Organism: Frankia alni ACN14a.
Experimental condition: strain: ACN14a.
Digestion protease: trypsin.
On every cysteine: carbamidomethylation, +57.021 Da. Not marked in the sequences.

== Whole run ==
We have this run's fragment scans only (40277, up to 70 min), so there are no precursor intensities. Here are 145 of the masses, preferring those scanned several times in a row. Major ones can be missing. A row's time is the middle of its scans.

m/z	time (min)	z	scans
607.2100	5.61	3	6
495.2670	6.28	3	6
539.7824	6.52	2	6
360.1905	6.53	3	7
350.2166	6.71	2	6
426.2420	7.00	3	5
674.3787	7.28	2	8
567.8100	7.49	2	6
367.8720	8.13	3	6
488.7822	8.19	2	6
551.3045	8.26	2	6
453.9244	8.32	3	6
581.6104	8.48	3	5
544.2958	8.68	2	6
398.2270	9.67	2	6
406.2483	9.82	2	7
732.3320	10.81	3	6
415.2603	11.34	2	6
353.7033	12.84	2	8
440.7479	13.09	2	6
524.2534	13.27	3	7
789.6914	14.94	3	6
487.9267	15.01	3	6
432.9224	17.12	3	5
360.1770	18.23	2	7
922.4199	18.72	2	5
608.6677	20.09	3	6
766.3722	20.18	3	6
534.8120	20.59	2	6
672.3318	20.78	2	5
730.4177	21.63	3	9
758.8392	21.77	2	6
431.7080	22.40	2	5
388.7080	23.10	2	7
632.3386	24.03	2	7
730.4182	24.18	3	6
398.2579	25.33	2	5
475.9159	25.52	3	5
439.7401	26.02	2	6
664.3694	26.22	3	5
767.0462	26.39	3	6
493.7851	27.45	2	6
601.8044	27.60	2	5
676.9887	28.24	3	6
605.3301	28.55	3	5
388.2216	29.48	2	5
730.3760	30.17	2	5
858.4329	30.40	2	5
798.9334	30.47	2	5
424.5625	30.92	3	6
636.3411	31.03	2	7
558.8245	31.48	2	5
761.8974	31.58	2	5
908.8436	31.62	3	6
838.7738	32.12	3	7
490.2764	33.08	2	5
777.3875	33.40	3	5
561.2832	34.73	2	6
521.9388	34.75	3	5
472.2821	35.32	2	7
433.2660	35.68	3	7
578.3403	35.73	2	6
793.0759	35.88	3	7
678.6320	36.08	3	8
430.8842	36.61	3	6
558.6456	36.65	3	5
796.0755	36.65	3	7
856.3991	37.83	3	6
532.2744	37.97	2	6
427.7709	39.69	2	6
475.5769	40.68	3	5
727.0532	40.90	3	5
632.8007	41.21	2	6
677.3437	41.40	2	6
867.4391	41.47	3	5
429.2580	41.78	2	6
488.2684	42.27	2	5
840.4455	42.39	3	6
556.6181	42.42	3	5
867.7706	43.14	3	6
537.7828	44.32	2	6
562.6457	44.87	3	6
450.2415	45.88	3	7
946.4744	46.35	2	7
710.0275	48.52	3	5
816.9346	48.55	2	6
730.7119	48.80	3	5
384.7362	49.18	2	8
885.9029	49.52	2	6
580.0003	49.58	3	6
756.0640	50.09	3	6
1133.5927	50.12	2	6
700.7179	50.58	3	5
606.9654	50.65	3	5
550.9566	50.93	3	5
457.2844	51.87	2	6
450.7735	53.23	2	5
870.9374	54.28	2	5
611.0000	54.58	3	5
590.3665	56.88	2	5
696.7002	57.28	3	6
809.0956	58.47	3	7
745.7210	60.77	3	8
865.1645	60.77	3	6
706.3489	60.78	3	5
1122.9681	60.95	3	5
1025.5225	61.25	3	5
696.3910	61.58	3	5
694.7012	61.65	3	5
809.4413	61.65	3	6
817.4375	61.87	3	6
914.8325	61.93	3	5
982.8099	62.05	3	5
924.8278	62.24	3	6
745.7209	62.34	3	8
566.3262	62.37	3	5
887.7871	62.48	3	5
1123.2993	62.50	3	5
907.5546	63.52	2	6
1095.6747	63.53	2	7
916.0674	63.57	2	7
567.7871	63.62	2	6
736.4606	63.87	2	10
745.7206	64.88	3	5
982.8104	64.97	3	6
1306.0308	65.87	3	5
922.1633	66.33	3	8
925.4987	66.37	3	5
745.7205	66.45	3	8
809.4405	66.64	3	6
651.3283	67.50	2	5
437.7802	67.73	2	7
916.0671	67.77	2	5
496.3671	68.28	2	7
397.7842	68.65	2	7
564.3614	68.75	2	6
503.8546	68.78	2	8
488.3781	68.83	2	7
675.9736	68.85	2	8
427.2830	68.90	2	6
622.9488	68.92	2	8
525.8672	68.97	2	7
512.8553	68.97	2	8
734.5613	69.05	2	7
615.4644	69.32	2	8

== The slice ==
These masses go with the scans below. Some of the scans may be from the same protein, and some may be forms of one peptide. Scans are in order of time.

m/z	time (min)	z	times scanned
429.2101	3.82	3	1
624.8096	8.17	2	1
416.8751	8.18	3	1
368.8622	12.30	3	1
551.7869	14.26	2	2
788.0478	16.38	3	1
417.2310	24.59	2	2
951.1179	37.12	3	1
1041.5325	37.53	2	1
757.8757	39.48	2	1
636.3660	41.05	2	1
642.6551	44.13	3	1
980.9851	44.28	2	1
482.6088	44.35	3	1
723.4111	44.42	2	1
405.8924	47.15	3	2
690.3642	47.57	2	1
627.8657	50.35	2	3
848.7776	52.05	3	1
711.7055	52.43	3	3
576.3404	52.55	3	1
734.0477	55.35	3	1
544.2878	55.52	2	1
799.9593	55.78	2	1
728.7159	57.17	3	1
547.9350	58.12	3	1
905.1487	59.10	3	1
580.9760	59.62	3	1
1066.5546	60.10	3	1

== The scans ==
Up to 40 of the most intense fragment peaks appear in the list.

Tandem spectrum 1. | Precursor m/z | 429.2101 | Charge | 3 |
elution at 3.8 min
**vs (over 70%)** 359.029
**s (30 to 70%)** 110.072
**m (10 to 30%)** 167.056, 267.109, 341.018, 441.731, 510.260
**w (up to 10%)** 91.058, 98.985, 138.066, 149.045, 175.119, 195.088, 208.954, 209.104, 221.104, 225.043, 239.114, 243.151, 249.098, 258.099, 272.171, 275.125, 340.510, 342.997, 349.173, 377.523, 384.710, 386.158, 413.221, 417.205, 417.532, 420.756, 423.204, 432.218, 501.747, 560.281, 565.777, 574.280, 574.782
Best candidate: HEHGGPGEGRPR
Estimated confidence: 99%
Could also be: nothing close
Protein: PadR-like family Transcriptional regulator (FRAAL1119, Q0RRN4)
Identified fragments: 110.072 imm H | 175.119 y1+ | 195.088 int. HG | 239.114 a2+ | 243.151 y4++ | 249.098 b2-H2O+ | 267.109 b2+ | 272.171 y2+ | 340.510 y10+++ | 384.710 y7++ | 386.158 b3-H2O+ | 413.221 y8++ | 423.204 prec-H2O+++ | 441.731 y9++ | 501.747 y10-NH3++ | 510.260 y10++ | 565.777 y11-H2O++ | 574.782 y11++

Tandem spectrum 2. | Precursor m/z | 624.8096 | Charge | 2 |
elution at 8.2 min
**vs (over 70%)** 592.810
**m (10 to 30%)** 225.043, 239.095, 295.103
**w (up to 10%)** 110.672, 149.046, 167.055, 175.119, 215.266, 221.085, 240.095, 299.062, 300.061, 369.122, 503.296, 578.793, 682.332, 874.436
Best candidate: AM(ox)RGQADAASVR
Estimated confidence: 90%
Could also be: nothing close
Protein: Aspartyl/glutamyl-tRNA(Asn/Gln) amidotransferase subunit B (gatB, Q0RDI4)
Identified fragments: 175.119 y1+ | 503.296 y5+ | 592.810 prec-CH4SO++ | 874.436 y9+

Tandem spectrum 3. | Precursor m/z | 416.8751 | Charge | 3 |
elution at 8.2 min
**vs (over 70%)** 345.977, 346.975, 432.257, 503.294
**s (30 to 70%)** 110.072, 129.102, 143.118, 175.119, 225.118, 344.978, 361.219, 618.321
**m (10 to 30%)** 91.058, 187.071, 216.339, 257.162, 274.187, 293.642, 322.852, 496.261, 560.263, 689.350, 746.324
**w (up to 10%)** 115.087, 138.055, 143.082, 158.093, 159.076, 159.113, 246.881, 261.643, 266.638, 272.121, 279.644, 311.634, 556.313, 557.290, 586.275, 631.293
Best candidate: AM(ox)RGQADAASVR
Estimated confidence: 99%
Could also be: nothing close
Protein: Aspartyl/glutamyl-tRNA(Asn/Gln) amidotransferase subunit B (gatB, Q0RDI4)
Identified fragments: 115.087 int. AA-CO | 143.082 int. AA | 158.093 y1-NH3+ | 159.076 int. AS | 175.119 y1+ | 187.071 int. AD | 257.162 y2-NH3+ | 272.121 b5-NH3++ | 274.187 y2+ | 361.219 y3+ | 432.257 y4+ | 496.261 b5-CH4SO+ | 503.294 y5+ | 560.263 b5+ | 618.321 y6+ | 631.293 b6+ | 689.350 y7+ | 746.324 b7+

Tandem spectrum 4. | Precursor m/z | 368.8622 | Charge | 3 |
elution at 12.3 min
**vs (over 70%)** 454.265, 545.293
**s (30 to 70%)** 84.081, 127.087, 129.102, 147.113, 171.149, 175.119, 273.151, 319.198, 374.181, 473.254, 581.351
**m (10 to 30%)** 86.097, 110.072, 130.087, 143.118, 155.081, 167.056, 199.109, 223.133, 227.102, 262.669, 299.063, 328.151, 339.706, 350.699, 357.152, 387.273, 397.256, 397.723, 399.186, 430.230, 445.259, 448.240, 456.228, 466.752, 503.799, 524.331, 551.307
Best candidate: KMNVSPETAK
Estimated confidence: 99%
Could also be: nothing close
Protein: Two component response regulator (FRAAL4532, Q0RH59)
Identified fragments: 84.081 imm K-NH3 | 129.102 y1-H2O+ | 130.087 y1-NH3+ | 147.113 y1+ | 273.151 y5++ | 319.198 y3+ | 328.151 int. PET | 399.186 int. PETA | 430.230 y4-H2O+ | 445.259 a4+ | 448.240 y4+ | 456.228 b4-NH3+ | 473.254 b4+ | 545.293 y5+

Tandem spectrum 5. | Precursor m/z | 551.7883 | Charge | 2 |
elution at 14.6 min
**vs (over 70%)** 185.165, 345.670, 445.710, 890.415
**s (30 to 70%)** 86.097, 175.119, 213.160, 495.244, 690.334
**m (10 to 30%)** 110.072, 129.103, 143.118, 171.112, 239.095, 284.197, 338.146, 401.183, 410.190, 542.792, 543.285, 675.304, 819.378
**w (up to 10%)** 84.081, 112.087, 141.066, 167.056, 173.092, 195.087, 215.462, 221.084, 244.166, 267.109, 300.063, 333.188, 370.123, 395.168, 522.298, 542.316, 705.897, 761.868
Best candidate: LVAEHGYTGR
Estimated confidence: 99%
Could also be: nothing close
Protein: Aspartyl/glutamyl-tRNA(Asn/Gln) amidotransferase subunit B (gatB, Q0RDI4)
Identified fragments: 86.097 imm L/I | 110.072 imm H | 112.087 imm R-NH3 | 143.118 int. VA-CO | 171.112 int. VA | 175.119 y1+ | 185.165 a2+ | 195.087 int. HG | 213.160 b2+ | 267.109 int. EH | 284.197 b3+ | 333.188 y3+ | 338.146 int. AEH | 345.670 y6++ | 395.168 int. AEHG | 401.183 y7-H2O++ | 410.190 y7++ | 445.710 y8++ | 495.244 y9++ | 690.334 y6+ | 819.378 y7+ | 890.415 y8+

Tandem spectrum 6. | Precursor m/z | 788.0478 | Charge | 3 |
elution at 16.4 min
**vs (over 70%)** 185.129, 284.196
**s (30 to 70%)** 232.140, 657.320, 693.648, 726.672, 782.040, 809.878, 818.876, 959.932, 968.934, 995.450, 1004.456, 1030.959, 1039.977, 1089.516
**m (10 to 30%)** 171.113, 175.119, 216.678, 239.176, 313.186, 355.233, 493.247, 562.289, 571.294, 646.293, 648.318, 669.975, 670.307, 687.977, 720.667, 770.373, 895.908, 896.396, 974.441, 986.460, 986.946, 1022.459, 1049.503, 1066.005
Best candidate: ALVAAGAGDHADGDRPGAEAGRDGR
Estimated confidence: 90%
Could also be: nothing close
Protein: Porphobilinogen deaminase (hemC, Q0RS16)
Identified fragments: 171.113 int. VA | 175.119 y1+ | 185.129 b2+ | 232.140 y2+ | 284.196 b3+ | 355.233 b4+ | 493.247 y10++ | 562.289 y11-H2O++ | 571.294 y11++ | 648.318 y13-H2O++ | 657.320 y13++ | 693.648 y22+++ | 726.672 y23+++ | 782.040 prec-H2O+++ | 809.878 y16-H2O++ | 818.876 y16++ | 895.908 y18-H2O++ | 896.396 y18-NH3++ | 959.932 y20-H2O++ | 968.934 y20++ | 995.450 y21-H2O++ | 1004.456 y21++ | 1030.959 y22-H2O++ | 1039.977 y22++ | 1049.503 b12+ | 1066.005 b23++ | 1089.516 y23++

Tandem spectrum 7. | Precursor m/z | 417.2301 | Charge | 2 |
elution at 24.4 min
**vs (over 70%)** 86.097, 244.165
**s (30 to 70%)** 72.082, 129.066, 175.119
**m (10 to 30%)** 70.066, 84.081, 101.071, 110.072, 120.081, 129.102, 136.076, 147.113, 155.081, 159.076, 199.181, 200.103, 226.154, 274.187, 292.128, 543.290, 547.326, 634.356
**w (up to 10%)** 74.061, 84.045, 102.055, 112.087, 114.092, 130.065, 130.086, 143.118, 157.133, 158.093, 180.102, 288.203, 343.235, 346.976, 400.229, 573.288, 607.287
Best candidate: AGASGFVPK
Estimated confidence: 99%
Could also be: nothing close
Protein: Two component response regulator (FRAAL4532, Q0RH59)
Identified fragments: 70.066 imm P | 72.082 imm V | 84.081 imm K-NH3 | 101.071 a2+ | 120.081 imm F | 129.066 b2+ | 129.102 y1-H2O+ | 130.086 y1-NH3+ | 147.113 y1+ | 159.076 int. AS | 200.103 b3+ | 226.154 y2-H2O+ | 244.165 y2+ | 292.128 int. SGF | 343.235 y3+ | 547.326 y5+ | 634.356 y6+

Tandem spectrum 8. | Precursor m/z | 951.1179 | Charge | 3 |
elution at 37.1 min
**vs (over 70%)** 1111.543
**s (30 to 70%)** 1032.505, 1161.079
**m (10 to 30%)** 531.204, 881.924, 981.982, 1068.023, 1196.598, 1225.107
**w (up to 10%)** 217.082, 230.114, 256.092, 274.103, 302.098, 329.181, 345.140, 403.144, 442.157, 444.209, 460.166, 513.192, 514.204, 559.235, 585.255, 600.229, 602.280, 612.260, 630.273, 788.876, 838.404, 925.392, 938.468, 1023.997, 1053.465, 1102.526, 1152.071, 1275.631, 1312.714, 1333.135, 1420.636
Best candidate: ADDTGAVSATSISVRPAAQQGGCTGGFGGR
Estimated confidence: 99%
Could also be: nothing close
Protein: Uncharacterized protein (FRAAL6468, Q0RBT9)
Identified fragments: 217.082 int. DT | 230.114 int. TGA | 274.103 a3+ | 302.098 b3+ | 329.181 int. TGAV | 345.140 int. DTGA | 403.144 b4+ | 442.157 b5-H2O+ | 460.166 b5+ | 513.192 b6-H2O+ | 531.204 b6+ | 602.280 a7+ | 612.260 b7-H2O+ | 630.273 b7+ | 788.876 y16++ | 838.404 y17++ | 881.924 y18++ | 925.392 y10+ | 938.468 y19++ | 981.982 y20++ | 1023.997 y21-NH3++ | 1032.505 y21++ | 1053.465 y11+ | 1068.023 y22++ | 1102.526 y23-H2O++ | 1111.543 y23++ | 1152.071 y24-H2O++ | 1161.079 y24++ | 1196.598 y25++ | 1225.107 y26++ | 1333.135 y28++ | 1420.636 y15+

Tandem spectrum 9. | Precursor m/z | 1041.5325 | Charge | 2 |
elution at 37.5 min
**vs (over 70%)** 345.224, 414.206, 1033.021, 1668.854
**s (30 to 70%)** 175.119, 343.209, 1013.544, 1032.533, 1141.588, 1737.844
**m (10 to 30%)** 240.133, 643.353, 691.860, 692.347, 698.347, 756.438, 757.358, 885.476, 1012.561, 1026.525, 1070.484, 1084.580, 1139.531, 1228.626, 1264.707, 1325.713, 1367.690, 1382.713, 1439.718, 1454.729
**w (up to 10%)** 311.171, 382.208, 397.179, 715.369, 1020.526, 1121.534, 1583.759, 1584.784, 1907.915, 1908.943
Best candidate: RAADAGSQPSELAISPADVAR
Estimated confidence: 90%
Could also be: nothing close
Protein: Aspartyl/glutamyl-tRNA(Asn/Gln) amidotransferase subunit B (gatB, Q0RDI4)
Identified fragments: 175.119 y1+ | 345.224 y3+ | 397.179 b4-NH3+ | 414.206 b4+ | 698.347 y7-NH3+ | 715.369 y7+ | 757.358 b8+ | 1012.561 y10+ | 1032.533 prec-H2O++ | 1033.021 prec-NH3++ | 1070.484 b11+ | 1325.713 y13+ | 1367.690 b14+ | 1454.729 b15+ | 1668.854 y17+ | 1737.844 b18+ | 1907.915 b20+ | 1908.943 y20-NH3+

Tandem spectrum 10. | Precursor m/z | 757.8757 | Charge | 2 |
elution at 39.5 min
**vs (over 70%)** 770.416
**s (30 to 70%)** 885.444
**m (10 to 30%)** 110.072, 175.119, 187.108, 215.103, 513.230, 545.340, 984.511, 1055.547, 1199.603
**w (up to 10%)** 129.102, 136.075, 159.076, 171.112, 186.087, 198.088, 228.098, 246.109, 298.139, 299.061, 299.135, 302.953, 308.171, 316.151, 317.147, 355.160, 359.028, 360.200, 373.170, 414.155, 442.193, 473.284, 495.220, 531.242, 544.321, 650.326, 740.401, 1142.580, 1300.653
Best candidate: DVTGSAVDPEALGQR
Estimated confidence: 99%
Could also be: nothing close
Protein: Porphobilinogen deaminase (hemC, Q0RS16)
Identified fragments: 159.076 int. TG | 171.112 int. AV | 175.119 y1+ | 186.087 int. GQ | 187.108 a2+ | 215.103 b2+ | 228.098 int. TGS-H2O | 246.109 int. TGS | 298.139 b3-H2O+ | 316.151 b3+ | 317.147 int. TGSA | 355.160 b4-H2O+ | 360.200 y3+ | 373.170 b4+ | 442.193 b5-H2O+ | 473.284 y4+ | 513.230 b6-H2O+ | 531.242 b6+ | 544.321 y5+ | 770.416 y7+ | 885.444 y8+ | 984.511 y9+ | 1055.547 y10+ | 1142.580 y11+ | 1199.603 y12+ | 1300.653 y13+

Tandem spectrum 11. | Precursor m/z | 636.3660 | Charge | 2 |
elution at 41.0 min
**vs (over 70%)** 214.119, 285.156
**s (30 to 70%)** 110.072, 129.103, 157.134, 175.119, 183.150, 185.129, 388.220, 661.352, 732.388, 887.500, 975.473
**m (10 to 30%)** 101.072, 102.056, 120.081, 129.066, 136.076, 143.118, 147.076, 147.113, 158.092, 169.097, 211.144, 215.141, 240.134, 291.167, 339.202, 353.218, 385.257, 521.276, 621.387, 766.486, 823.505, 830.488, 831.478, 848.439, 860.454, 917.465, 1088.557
Best candidate: VNAVGPLVGAVM(ox)K picked at isotope +1
Estimated confidence: 99%
Could also be: nothing close
Protein: Aspartyl/glutamyl-tRNA(Asn/Gln) amidotransferase subunit B (gatB, Q0RDI4)
Identified fragments: 129.103 y1-H2O+ | 147.113 y1+ | 214.119 b2+ | 285.156 b3+ | 521.276 y5+ | 766.486 y8-CH4SO+ | 823.505 y9-CH4SO+ | 830.488 y8+ | 887.500 y9+

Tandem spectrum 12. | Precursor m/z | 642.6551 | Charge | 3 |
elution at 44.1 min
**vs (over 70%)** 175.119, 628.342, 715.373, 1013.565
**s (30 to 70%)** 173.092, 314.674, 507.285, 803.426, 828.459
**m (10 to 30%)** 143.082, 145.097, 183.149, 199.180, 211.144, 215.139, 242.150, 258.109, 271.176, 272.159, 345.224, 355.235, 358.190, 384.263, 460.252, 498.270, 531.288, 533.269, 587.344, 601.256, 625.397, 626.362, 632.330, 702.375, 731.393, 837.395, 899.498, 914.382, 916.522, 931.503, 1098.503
Against scan 9, this peptide measures about 156.11 Da lighter. Shared peaks include scan 9's y1+, y3+ and y7+. Moved by the same mass: scan 9's b8+ to 601.256 (b7+ here), b11+ to 914.382 (b10+ here).
Best candidate: AADAGSQPSELAISPADVAR
Estimated confidence: 99%
Could also be: nothing close
Protein: Aspartyl/glutamyl-tRNA(Asn/Gln) amidotransferase subunit B (gatB, Q0RDI4)
Identified fragments: 143.082 b2+ | 175.119 y1+ | 258.109 b3+ | 314.674 y6++ | 345.224 y3+ | 358.190 y7++ | 460.252 y4+ | 531.288 y5+ | 601.256 b7+ | 628.342 y6+ | 715.373 y7+ | 828.459 y8+ | 899.498 y9+ | 914.382 b10+ | 1098.503 b12+
Apparently also in the isolation window: TAVPLTDEVIAR [z=2] - 173.092 b2+ | 272.159 b3+ | 702.375 y6+ | 803.426 y7+ | 1013.565 y9+

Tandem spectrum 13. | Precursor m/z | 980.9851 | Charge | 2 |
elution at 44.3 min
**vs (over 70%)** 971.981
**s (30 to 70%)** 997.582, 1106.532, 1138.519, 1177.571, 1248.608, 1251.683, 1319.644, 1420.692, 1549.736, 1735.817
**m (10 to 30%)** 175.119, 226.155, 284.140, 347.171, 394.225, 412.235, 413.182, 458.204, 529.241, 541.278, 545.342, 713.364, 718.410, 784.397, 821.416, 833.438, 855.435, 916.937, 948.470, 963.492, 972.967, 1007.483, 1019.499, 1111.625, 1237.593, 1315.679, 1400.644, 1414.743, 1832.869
Best candidate: KPWETAAASADDELTSLR
Estimated confidence: 99%
Could also be: nothing close
Protein: PadR-like family Transcriptional regulator (FRAAL1119, Q0RRN4)
Identified fragments: 175.119 y1+ | 226.155 b2+ | 284.140 int. PW | 394.225 b3-H2O+ | 412.235 b3+ | 413.182 int. PWE | 541.278 b4+ | 713.364 b6+ | 718.410 y6+ | 784.397 b7+ | 833.438 y7+ | 855.435 b8+ | 916.937 y17++ | 948.470 y8+ | 971.981 prec-H2O++ | 1019.499 y9+ | 1106.532 y10+ | 1177.571 y11+ | 1248.608 y12+ | 1319.644 y13+ | 1420.692 y14+ | 1549.736 y15+ | 1735.817 y16+ | 1832.869 y17+
Apparently also in the isolation window: QFAQAVGM(ox)NPQQVSAVLR [z=2] - 347.171 b3+ | 545.342 y5+ | 997.582 y9+ | 1111.625 y10+ | 1315.679 y12+ | 1414.743 y13+

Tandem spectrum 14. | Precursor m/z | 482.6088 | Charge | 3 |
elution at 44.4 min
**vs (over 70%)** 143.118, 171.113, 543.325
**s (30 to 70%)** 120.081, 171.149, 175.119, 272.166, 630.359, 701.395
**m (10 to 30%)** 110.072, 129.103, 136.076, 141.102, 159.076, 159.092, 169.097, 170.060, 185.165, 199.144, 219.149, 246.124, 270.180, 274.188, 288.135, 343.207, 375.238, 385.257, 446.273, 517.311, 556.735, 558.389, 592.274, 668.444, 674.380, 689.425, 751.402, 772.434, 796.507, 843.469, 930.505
Best candidate: AVVVFSAAASPATVR
Estimated confidence: 99%
Could also be: nothing close
Protein: Two component response regulator (FRAAL4532, Q0RH59)
Identified fragments: 120.081 imm F | 141.102 int. PA-CO | 143.118 a2+ | 159.076 int. SA | 169.097 int. PA | 171.113 b2+ | 171.149 int. VV-CO | 175.119 y1+ | 199.144 int. VV | 270.180 b3+ | 272.166 y5++ | 274.188 y2+ | 375.238 y3+ | 446.273 y4+ | 543.325 y5+ | 630.359 y6+ | 701.395 y7+ | 772.434 y8+ | 843.469 y9+ | 930.505 y10+

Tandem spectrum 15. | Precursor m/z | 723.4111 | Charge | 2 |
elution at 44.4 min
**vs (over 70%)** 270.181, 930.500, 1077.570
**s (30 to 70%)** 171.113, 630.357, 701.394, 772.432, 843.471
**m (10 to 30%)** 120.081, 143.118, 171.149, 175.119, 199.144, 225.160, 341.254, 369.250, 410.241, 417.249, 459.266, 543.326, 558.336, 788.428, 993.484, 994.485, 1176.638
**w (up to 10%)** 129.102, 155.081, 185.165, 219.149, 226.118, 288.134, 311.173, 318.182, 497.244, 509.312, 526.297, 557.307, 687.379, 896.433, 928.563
Same neutral mass as scan 14, at another charge and at about the same time. The peaks in common include scan 14's b3+, y1+, y5+, y6+, y7+, y8+, y9+ and y10+.
Best candidate: AVVVFSAAASPATVR
Estimated confidence: 99%
Could also be: nothing close
Protein: Two component response regulator (FRAAL4532, Q0RH59)
Identified fragments: 120.081 imm F | 143.118 a2+ | 171.113 b2+ | 171.149 int. VV-CO | 175.119 y1+ | 199.144 int. VV | 270.181 b3+ | 341.254 a4+ | 369.250 b4+ | 526.297 y5-NH3+ | 543.326 y5+ | 630.357 y6+ | 701.394 y7+ | 772.432 y8+ | 843.471 y9+ | 930.500 y10+ | 1077.570 y11+ | 1176.638 y12+
Apparently also in the isolation window: QVELVHGESSVTITEVGGGLR [z=3] - 459.266 y5+ | 558.336 y6+ | 687.379 y7+ | 788.428 y8+

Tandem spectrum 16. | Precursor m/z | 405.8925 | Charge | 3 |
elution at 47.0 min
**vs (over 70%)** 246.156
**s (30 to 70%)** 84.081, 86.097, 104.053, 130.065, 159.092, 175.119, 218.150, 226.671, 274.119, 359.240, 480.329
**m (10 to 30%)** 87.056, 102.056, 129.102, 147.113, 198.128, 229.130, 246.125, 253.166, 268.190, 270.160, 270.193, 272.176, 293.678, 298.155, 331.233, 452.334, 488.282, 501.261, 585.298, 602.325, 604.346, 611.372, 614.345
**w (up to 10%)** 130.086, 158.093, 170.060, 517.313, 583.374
Best candidate: KWWLNELAR
Estimated confidence: 99%
Could also be: nothing close
Protein: Aspartyl/glutamyl-tRNA(Asn/Gln) amidotransferase subunit B (gatB, Q0RDI4)
Identified fragments: 84.081 imm K-NH3 | 86.097 imm L/I | 87.056 imm N | 102.056 imm E | 158.093 b2++ | 159.092 imm W | 175.119 y1+ | 229.130 y2-NH3+ | 246.156 y2+ | 298.155 b2-NH3+ | 359.240 y3+ | 488.282 y4+ | 501.261 b3+ | 585.298 y5-NH3+ | 602.325 y5+ | 614.345 b4+
Apparently also in the isolation window: LRPLMSWIAK [z=3] - 147.113 y1+ | 218.150 y2+ | 270.193 b2+ | 331.233 y3+ | 480.329 b4+ | 517.313 y4+ | 604.346 y5+ | 611.372 b5+

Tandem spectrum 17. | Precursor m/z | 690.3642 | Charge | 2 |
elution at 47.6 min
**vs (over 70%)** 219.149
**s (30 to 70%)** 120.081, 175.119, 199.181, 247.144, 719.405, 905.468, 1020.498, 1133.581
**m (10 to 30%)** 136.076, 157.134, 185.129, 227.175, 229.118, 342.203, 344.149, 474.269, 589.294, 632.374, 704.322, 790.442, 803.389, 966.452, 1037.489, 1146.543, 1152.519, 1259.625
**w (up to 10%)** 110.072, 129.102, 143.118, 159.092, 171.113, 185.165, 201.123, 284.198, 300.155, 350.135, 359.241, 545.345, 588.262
Best candidate: FVLDDASSSVAIR
Estimated confidence: 99%
Could also be: nothing close
Protein: Porphobilinogen deaminase (hemC, Q0RS16)
Identified fragments: 120.081 imm F | 143.118 int. VA-CO | 157.134 int. AI-CO | 171.113 int. VA | 175.119 y1+ | 185.129 int. AI | 201.123 int. LD-CO | 219.149 a2+ | 229.118 int. LD | 247.144 b2+ | 284.198 int. VAI | 359.241 y3+ | 545.345 y5+ | 632.374 y6+ | 719.405 y7+ | 790.442 y8+ | 905.468 y9+ | 1020.498 y10+ | 1133.581 y11+

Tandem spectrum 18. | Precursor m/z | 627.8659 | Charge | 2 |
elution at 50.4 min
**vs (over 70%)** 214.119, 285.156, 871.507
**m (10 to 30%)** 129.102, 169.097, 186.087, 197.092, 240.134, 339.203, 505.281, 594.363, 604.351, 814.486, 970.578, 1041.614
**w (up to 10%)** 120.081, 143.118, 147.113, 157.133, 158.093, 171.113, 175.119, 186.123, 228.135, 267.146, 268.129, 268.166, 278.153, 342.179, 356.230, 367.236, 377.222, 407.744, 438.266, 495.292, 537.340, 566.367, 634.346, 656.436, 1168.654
Best candidate: VNAVGPLVGAVMK
Estimated confidence: 99%
Could also be: nothing close
Protein: Aspartyl/glutamyl-tRNA(Asn/Gln) amidotransferase subunit B (gatB, Q0RDI4)
Identified fragments: 129.102 y1-H2O+ | 143.118 int. AV-CO | 147.113 y1+ | 158.093 int. NA-CO | 171.113 int. AV | 186.087 int. NA | 186.123 a2+ | 197.092 b2-NH3+ | 214.119 b2+ | 228.135 int. AVG | 267.146 b3-H2O+ | 268.129 b3-NH3+ | 268.166 int. GPL | 278.153 y2+ | 285.156 b3+ | 342.179 int. NAVG | 367.236 int. VGPL | 377.222 y3+ | 407.744 y8++ | 505.281 y5+ | 537.340 int. PLVGAV | 604.351 y6+ | 814.486 y8+ | 871.507 y9+ | 970.578 y10+ | 1041.614 y11+

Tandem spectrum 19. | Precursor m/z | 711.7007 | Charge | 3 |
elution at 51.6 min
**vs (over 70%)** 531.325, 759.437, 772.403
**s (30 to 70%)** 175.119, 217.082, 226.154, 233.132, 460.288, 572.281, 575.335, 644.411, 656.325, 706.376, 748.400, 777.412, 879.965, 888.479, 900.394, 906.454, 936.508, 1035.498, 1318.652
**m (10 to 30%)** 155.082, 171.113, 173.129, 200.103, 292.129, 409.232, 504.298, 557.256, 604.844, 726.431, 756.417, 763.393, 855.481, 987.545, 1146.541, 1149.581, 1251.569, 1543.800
Best candidate: AGASGFVPKTDDVEDLATAIR
Estimated confidence: 99%
Could also be: nothing close
Protein: Two component response regulator (FRAAL4532, Q0RH59)
Identified fragments: 175.119 y1+ | 200.103 b3+ | 217.082 int. TD | 226.154 int. PK | 292.129 int. SGF | 460.288 y4+ | 531.325 y5+ | 557.256 int. PKTDD | 572.281 b7-H2O+ | 644.411 y6+ | 656.325 int. PKTDDV | 759.437 y7+ | 763.393 y14-H2O++ | 772.403 y14++ | 888.479 y8+ | 987.545 y9+ | 1146.541 b12+ | 1318.652 y12+ | 1543.800 y14+

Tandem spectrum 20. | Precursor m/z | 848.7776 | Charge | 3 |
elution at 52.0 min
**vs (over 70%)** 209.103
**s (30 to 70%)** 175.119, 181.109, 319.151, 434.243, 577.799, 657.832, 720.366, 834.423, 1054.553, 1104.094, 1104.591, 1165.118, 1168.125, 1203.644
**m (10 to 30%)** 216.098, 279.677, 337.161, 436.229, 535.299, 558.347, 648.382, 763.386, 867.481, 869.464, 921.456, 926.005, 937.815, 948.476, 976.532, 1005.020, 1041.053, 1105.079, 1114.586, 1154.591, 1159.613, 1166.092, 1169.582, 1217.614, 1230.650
Best candidate: HAQVVLLDLDLGDGTEPPDNLRR picked at isotope +1
Estimated confidence: 99%
Could also be: nothing close
Protein: Two component response regulator (FRAAL4532, Q0RH59)
Identified fragments: 175.119 y1+ | 181.109 a2+ | 209.103 b2+ | 279.677 y4++ | 319.151 b3-H2O+ | 337.161 b3+ | 434.243 y7++ | 436.229 b4+ | 535.299 b5+ | 558.347 y4+ | 577.799 y10++ | 648.382 b6+ | 720.366 y13++ | 834.423 y15++ | 867.481 y7+ | 948.476 y17++ | 1005.020 y18++ | 1054.553 y19++ | 1104.094 y20++ | 1104.591 y20++ iso1 | 1154.591 y10+ | 1159.613 y21-NH3++ | 1168.125 y21++ | 1203.644 y22++

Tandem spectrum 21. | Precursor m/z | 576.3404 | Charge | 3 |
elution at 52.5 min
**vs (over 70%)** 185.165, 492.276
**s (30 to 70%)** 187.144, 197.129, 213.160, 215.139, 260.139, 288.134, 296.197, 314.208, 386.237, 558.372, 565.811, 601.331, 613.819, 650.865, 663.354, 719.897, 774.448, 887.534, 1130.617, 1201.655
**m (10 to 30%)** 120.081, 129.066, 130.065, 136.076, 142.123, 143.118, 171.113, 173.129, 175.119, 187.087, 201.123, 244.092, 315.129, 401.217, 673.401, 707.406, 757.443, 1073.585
Best candidate: ITVLVAGGELTDALARK
Estimated confidence: 99%
Could also be: nothing close
Protein: Aspartyl/glutamyl-tRNA(Asn/Gln) amidotransferase subunit B (gatB, Q0RDI4)
Identified fragments: 129.066 int. AG | 143.118 int. VA-CO | 171.113 int. VA | 173.129 int. TV-CO | 185.165 int. VL-CO | 187.144 a2+ | 197.129 b2-H2O+ | 201.123 int. TV | 213.160 int. VL | 215.139 b2+ | 244.092 int. GGE | 296.197 b3-H2O+ | 314.208 b3+ | 315.129 int. AGGE | 558.372 y5+ | 565.811 y11++ | 601.331 y12++ | 650.865 y13++ | 673.401 y6+ | 707.406 y14++ | 774.448 y7+ | 887.534 y8+ | 1130.617 y11+ | 1201.655 y12+

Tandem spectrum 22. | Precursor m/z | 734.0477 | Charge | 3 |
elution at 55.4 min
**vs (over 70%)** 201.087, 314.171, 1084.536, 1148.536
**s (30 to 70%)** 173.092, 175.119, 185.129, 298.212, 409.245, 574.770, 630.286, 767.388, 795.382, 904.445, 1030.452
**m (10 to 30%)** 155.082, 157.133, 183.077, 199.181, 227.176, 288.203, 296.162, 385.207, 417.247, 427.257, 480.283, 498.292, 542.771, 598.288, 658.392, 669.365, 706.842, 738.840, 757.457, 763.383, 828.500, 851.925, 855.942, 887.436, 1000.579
Best candidate: EALLALLAEQPM(ox)HGYQMIR
Estimated confidence: 99%
Could also be: nothing close
Protein: PadR-like family Transcriptional regulator (FRAAL1119, Q0RRN4)
Identified fragments: 157.133 int. AL-CO | 173.092 a2+ | 175.119 y1+ | 183.077 b2-H2O+ | 185.129 int. AL | 199.181 int. LL-CO | 201.087 b2+ | 227.176 int. LL | 288.203 y2+ | 296.162 b3-H2O+ | 298.212 int. ALL | 314.171 b3+ | 409.245 b4-H2O+ | 427.257 b4+ | 480.283 b5-H2O+ | 498.292 b5+ | 542.771 y9-CH4SO++ | 574.770 y9++ | 630.286 y10-NH3++ | 706.842 y12-CH4SO++ | 738.840 y12++ | 763.383 y13-CH4SO++ | 767.388 y6+ | 795.382 y13++ | 851.925 y14++ | 887.436 y15++ | 904.445 y7+ | 1084.536 y9-CH4SO+ | 1148.536 y9+

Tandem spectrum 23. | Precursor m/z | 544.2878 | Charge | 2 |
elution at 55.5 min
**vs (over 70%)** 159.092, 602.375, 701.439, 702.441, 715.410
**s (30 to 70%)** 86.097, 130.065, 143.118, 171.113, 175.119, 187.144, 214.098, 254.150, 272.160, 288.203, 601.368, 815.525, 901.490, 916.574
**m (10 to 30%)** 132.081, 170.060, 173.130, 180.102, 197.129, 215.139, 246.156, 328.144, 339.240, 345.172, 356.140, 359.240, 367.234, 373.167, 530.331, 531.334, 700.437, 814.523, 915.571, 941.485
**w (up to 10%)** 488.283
Relative to scan 16, the neutral mass is about 128.09 Da lighter. Recurring here: that scan's y1+, y2+, y3+ and y4+. Shifted by that mass: that scan's b3+ to 373.167 (b2+ here).
Best candidate: WWLNELAR
Estimated confidence: 98%
Could also be: nothing close
Protein: Aspartyl/glutamyl-tRNA(Asn/Gln) amidotransferase subunit B (gatB, Q0RDI4)
Identified fragments: 86.097 imm L/I | 159.092 imm W | 175.119 y1+ | 246.156 y2+ | 345.172 a2+ | 359.240 y3+ | 373.167 b2+ | 488.283 y4+ | 715.410 y6+ | 901.490 y7+
Apparently also in the isolation window: GLTLVALELR [z=2] - 171.113 b2+ | 272.160 b3+ | 288.203 y2+ | 530.331 y4+ | 601.368 y5+ | 700.437 y6+

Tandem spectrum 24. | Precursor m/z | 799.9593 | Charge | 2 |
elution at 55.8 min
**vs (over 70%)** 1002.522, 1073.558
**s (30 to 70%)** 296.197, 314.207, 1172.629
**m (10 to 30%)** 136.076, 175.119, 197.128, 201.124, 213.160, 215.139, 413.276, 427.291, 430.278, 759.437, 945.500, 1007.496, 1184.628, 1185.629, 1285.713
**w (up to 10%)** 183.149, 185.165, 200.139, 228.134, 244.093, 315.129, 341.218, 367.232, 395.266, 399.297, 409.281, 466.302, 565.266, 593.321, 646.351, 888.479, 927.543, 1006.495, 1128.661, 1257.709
Against scan 21, the neutral mass is about 128.10 Da lighter. The peaks in common include that scan's b2+ and b3+. Moved by the same mass: that scan's y5+ to 430.278 (y4+ here), y7+ to 646.351 (y6+ here), y8+ to 759.437 (y7+ here), y11+ to 1002.522 (y10+ here), y12+ to 1073.558 (y11+ here).
Best candidate: ITVLVAGGELTDALAR
Estimated confidence: 99%
Could also be: nothing close
Protein: Aspartyl/glutamyl-tRNA(Asn/Gln) amidotransferase subunit B (gatB, Q0RDI4)
Identified fragments: 175.119 y1+ | 185.165 int. VL-CO | 197.128 b2-H2O+ | 201.124 int. TV | 213.160 int. VL | 215.139 b2+ | 228.134 int. VAG | 244.093 int. GGE | 296.197 b3-H2O+ | 314.207 b3+ | 315.129 int. AGGE | 341.218 int. LVAG | 399.297 a4+ | 409.281 b4-H2O+ | 413.276 int. TVLV | 427.291 b4+ | 430.278 y4+ | 646.351 y6+ | 759.437 y7+ | 888.479 y8+ | 945.500 y9+ | 1002.522 y10+ | 1073.558 y11+ | 1172.629 y12+ | 1285.713 y13+

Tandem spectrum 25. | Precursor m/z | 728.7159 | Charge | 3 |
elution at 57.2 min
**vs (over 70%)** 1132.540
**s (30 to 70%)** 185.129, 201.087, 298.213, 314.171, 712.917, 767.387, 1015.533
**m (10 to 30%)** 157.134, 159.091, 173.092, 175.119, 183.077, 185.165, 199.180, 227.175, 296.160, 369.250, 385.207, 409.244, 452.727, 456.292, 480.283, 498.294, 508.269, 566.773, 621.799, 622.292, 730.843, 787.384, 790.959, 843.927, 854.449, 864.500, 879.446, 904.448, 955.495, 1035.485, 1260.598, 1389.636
Compared with scan 22, the neutral mass is about 16.00 Da lighter. The peaks in common include that scan's b2+, b3+, b5+, y1+, y6+ and y7+. Shifted by that mass, divided by the ion's charge: that scan's y9+ to 1132.540, y9++ to 566.773, y12++ to 730.843, y13++ to 787.384, y14++ to 843.927.
Best candidate: EALLALLAEQPMHGYQMIR
Estimated confidence: 99%
Could also be: nothing close
Protein: PadR-like family Transcriptional regulator (FRAAL1119, Q0RRN4)
Identified fragments: 157.134 int. AL-CO | 173.092 a2+ | 175.119 y1+ | 183.077 b2-H2O+ | 185.129 int. AL | 199.180 int. LL-CO | 201.087 b2+ | 227.175 int. LL | 296.160 b3-H2O+ | 298.213 int. ALL | 314.171 b3+ | 369.250 int. ALLA | 409.244 b4-H2O+ | 452.727 y7++ | 480.283 b5-H2O+ | 498.294 b5+ | 566.773 y9++ | 622.292 y10-NH3++ | 730.843 y12++ | 767.387 y6+ | 787.384 y13++ | 843.927 y14++ | 879.446 y15++ | 904.448 y7+ | 1035.485 y8+ | 1132.540 y9+ | 1260.598 y10+ | 1389.636 y11+

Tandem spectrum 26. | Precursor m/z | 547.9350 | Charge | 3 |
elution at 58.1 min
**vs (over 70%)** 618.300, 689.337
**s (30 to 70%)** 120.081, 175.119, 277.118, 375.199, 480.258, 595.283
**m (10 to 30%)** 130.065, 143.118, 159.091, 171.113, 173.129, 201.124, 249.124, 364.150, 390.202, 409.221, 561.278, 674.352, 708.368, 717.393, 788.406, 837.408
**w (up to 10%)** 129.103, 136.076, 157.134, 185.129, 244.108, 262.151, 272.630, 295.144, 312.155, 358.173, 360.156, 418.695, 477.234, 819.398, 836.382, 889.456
Best candidate: LSEFFETVAGWAER
Estimated confidence: 99%
Could also be: nothing close
Protein: PadR-like family Transcriptional regulator (FRAAL1119, Q0RRN4)
Identified fragments: 120.081 imm F | 143.118 int. VA-CO | 159.091 imm W | 171.113 int. VA | 173.129 a2+ | 175.119 y1+ | 201.124 b2+ | 244.108 int. GW | 249.124 int. EF-CO | 272.630 y4-NH3++ | 277.118 int. EF | 295.144 int. FF | 312.155 b3-H2O+ | 358.173 y3-NH3+ | 364.150 int. SEF | 375.199 y3+ | 477.234 b4+ | 561.278 y4+ | 618.300 y5+ | 689.337 y6+ | 788.406 y7+ | 836.382 b7-H2O+ | 889.456 y8+

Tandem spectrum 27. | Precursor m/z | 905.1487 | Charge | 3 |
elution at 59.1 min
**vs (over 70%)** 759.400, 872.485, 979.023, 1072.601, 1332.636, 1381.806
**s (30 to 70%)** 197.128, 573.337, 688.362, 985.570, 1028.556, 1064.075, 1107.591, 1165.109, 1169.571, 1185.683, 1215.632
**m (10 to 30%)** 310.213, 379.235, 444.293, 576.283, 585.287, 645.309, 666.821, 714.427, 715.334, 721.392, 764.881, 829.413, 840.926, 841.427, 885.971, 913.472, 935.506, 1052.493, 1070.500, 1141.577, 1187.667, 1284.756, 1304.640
Best candidate: SGGTWRPSPGSVYPVLSLLADEGLVR
Estimated confidence: 99%
Could also be: nothing close
Protein: PadR-like family Transcriptional regulator (FRAAL1119, Q0RRN4)
Identified fragments: 197.128 int. PV | 310.213 int. PVL | 444.293 y4+ | 573.337 y5+ | 576.283 b12-H2O++ | 585.287 b12++ | 645.309 b6+ | 666.821 b13++ | 688.362 y6+ | 759.400 y7+ | 764.881 b15++ | 872.485 y8+ | 985.570 y9+ | 1052.493 b11-H2O+ | 1070.500 b11+ | 1072.601 y10+ | 1141.577 a12+ | 1169.571 b12+ | 1185.683 y11+ | 1284.756 y12+ | 1304.640 a13+ | 1332.636 b13+ | 1381.806 y13+

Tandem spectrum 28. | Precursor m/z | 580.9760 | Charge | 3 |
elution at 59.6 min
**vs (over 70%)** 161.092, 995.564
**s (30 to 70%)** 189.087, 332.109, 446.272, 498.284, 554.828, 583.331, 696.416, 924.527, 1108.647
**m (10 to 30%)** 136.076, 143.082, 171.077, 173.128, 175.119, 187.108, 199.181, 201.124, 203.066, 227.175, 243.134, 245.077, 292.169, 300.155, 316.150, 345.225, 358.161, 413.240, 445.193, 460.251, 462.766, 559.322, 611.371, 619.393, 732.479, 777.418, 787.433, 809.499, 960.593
Best candidate: no confident match

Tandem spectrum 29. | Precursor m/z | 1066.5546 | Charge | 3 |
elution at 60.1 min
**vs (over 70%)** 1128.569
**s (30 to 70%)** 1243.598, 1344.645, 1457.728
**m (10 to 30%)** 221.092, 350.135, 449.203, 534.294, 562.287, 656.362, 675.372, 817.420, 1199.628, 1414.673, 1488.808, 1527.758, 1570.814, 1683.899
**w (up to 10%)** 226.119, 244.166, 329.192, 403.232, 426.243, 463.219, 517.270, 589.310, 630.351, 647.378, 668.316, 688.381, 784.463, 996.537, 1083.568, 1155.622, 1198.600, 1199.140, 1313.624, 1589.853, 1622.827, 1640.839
Best candidate: AAAAGTGWISPQLAFLLLTDDSPDKPDLSPK picked at isotope +2
Estimated confidence: 70%
Could also be: AAAAGTGWISPQ(deam)LAFLLLTDDSPDKPDLSPK picked at isotope +1 (20%)
Protein: Two component response regulator (FRAAL4532, Q0RH59)
Identified fragments for the first candidate: 244.166 y2+ | 656.362 y6+ | 668.316 b8-H2O+ | 784.463 y7+ | 996.537 y9+ | 1083.568 y10+ | 1155.622 y21++ | 1198.600 y11+ | 1199.140 y22++ | 1313.624 y12+ | 1414.673 y13+ | 1527.758 y14+ | 1622.827 y15-H2O+ | 1640.839 y15+

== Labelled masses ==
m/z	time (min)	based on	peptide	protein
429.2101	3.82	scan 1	HEHGGPGEGRPR	PadR-like family Transcriptional regulator (Q0RRN4)
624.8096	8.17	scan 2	AM(ox)RGQADAASVR	gatB
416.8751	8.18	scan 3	AM(ox)RGQADAASVR	gatB
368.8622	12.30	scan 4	KMNVSPETAK	Two component response regulator (Q0RH59)
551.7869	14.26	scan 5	LVAEHGYTGR	gatB
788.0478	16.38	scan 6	ALVAAGAGDHADGDRPGAEAGRDGR	hemC
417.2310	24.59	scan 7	AGASGFVPK	Two component response regulator (Q0RH59)
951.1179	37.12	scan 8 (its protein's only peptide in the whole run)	ADDTGAVSATSISVRPAAQQGGCTGGFGGR	Uncharacterized protein (Q0RBT9) (rests on one peptide)
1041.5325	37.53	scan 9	RAADAGSQPSELAISPADVAR	gatB
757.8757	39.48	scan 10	DVTGSAVDPEALGQR	hemC
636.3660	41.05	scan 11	VNAVGPLVGAVM(ox)K picked at isotope +1	gatB
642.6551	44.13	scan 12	AADAGSQPSELAISPADVAR	gatB
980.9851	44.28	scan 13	KPWETAAASADDELTSLR	PadR-like family Transcriptional regulator (Q0RRN4)
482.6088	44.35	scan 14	AVVVFSAAASPATVR	Two component response regulator (Q0RH59)
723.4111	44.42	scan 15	AVVVFSAAASPATVR	Two component response regulator (Q0RH59)
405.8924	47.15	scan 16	KWWLNELAR	gatB
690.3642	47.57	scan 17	FVLDDASSSVAIR	hemC
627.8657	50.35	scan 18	VNAVGPLVGAVMK	gatB
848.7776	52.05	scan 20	HAQVVLLDLDLGDGTEPPDNLRR picked at isotope +1	Two component response regulator (Q0RH59)
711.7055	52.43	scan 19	AGASGFVPKTDDVEDLATAIR	Two component response regulator (Q0RH59)
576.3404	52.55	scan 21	ITVLVAGGELTDALARK	gatB
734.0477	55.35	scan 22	EALLALLAEQPM(ox)HGYQMIR	PadR-like family Transcriptional regulator (Q0RRN4)
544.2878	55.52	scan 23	WWLNELAR	gatB
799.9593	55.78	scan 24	ITVLVAGGELTDALAR	gatB
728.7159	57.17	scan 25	EALLALLAEQPMHGYQMIR	PadR-like family Transcriptional regulator (Q0RRN4)
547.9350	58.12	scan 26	LSEFFETVAGWAER	PadR-like family Transcriptional regulator (Q0RRN4)
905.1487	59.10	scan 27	SGGTWRPSPGSVYPVLSLLADEGLVR	PadR-like family Transcriptional regulator (Q0RRN4)
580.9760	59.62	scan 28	no label	-
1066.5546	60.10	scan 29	AAAAGTGWISPQLAFLLLTDDSPDKPDLSPK picked at isotope +2 (uncertain)	Two component response regulator (Q0RH59)

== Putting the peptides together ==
- Scans 1, 13, 22, 25, 26 and 27: 5 peptides of PadR-like family Transcriptional regulator (FRAAL1119, Q0RRN4). These scans cover residues 34-47, 76-87, 134-152, 158-183 and 211-228 of its 313 residues.
- Scans 2, 3, 5, 9, 11, 12, 16, 18, 21, 23 and 24: 9 peptides of Aspartyl/glutamyl-tRNA(Asn/Gln) amidotransferase subunit B (gatB, Q0RDI4). These scans cover residues 334-343, 372-418 and 471-495 of its 505 residues.
- Scans 4, 7, 14, 15, 19, 20 and 29: 6 peptides of Two component response regulator (FRAAL4532, Q0RH59). These scans cover residues 57-79, 86-100, 105-156 and 176-185 of its 226 residues.
- Scans 6, 10 and 17: 3 peptides of Porphobilinogen deaminase (hemC, Q0RS16). These scans cover residues 240-264, 295-307 and 371-385 of its 402 residues.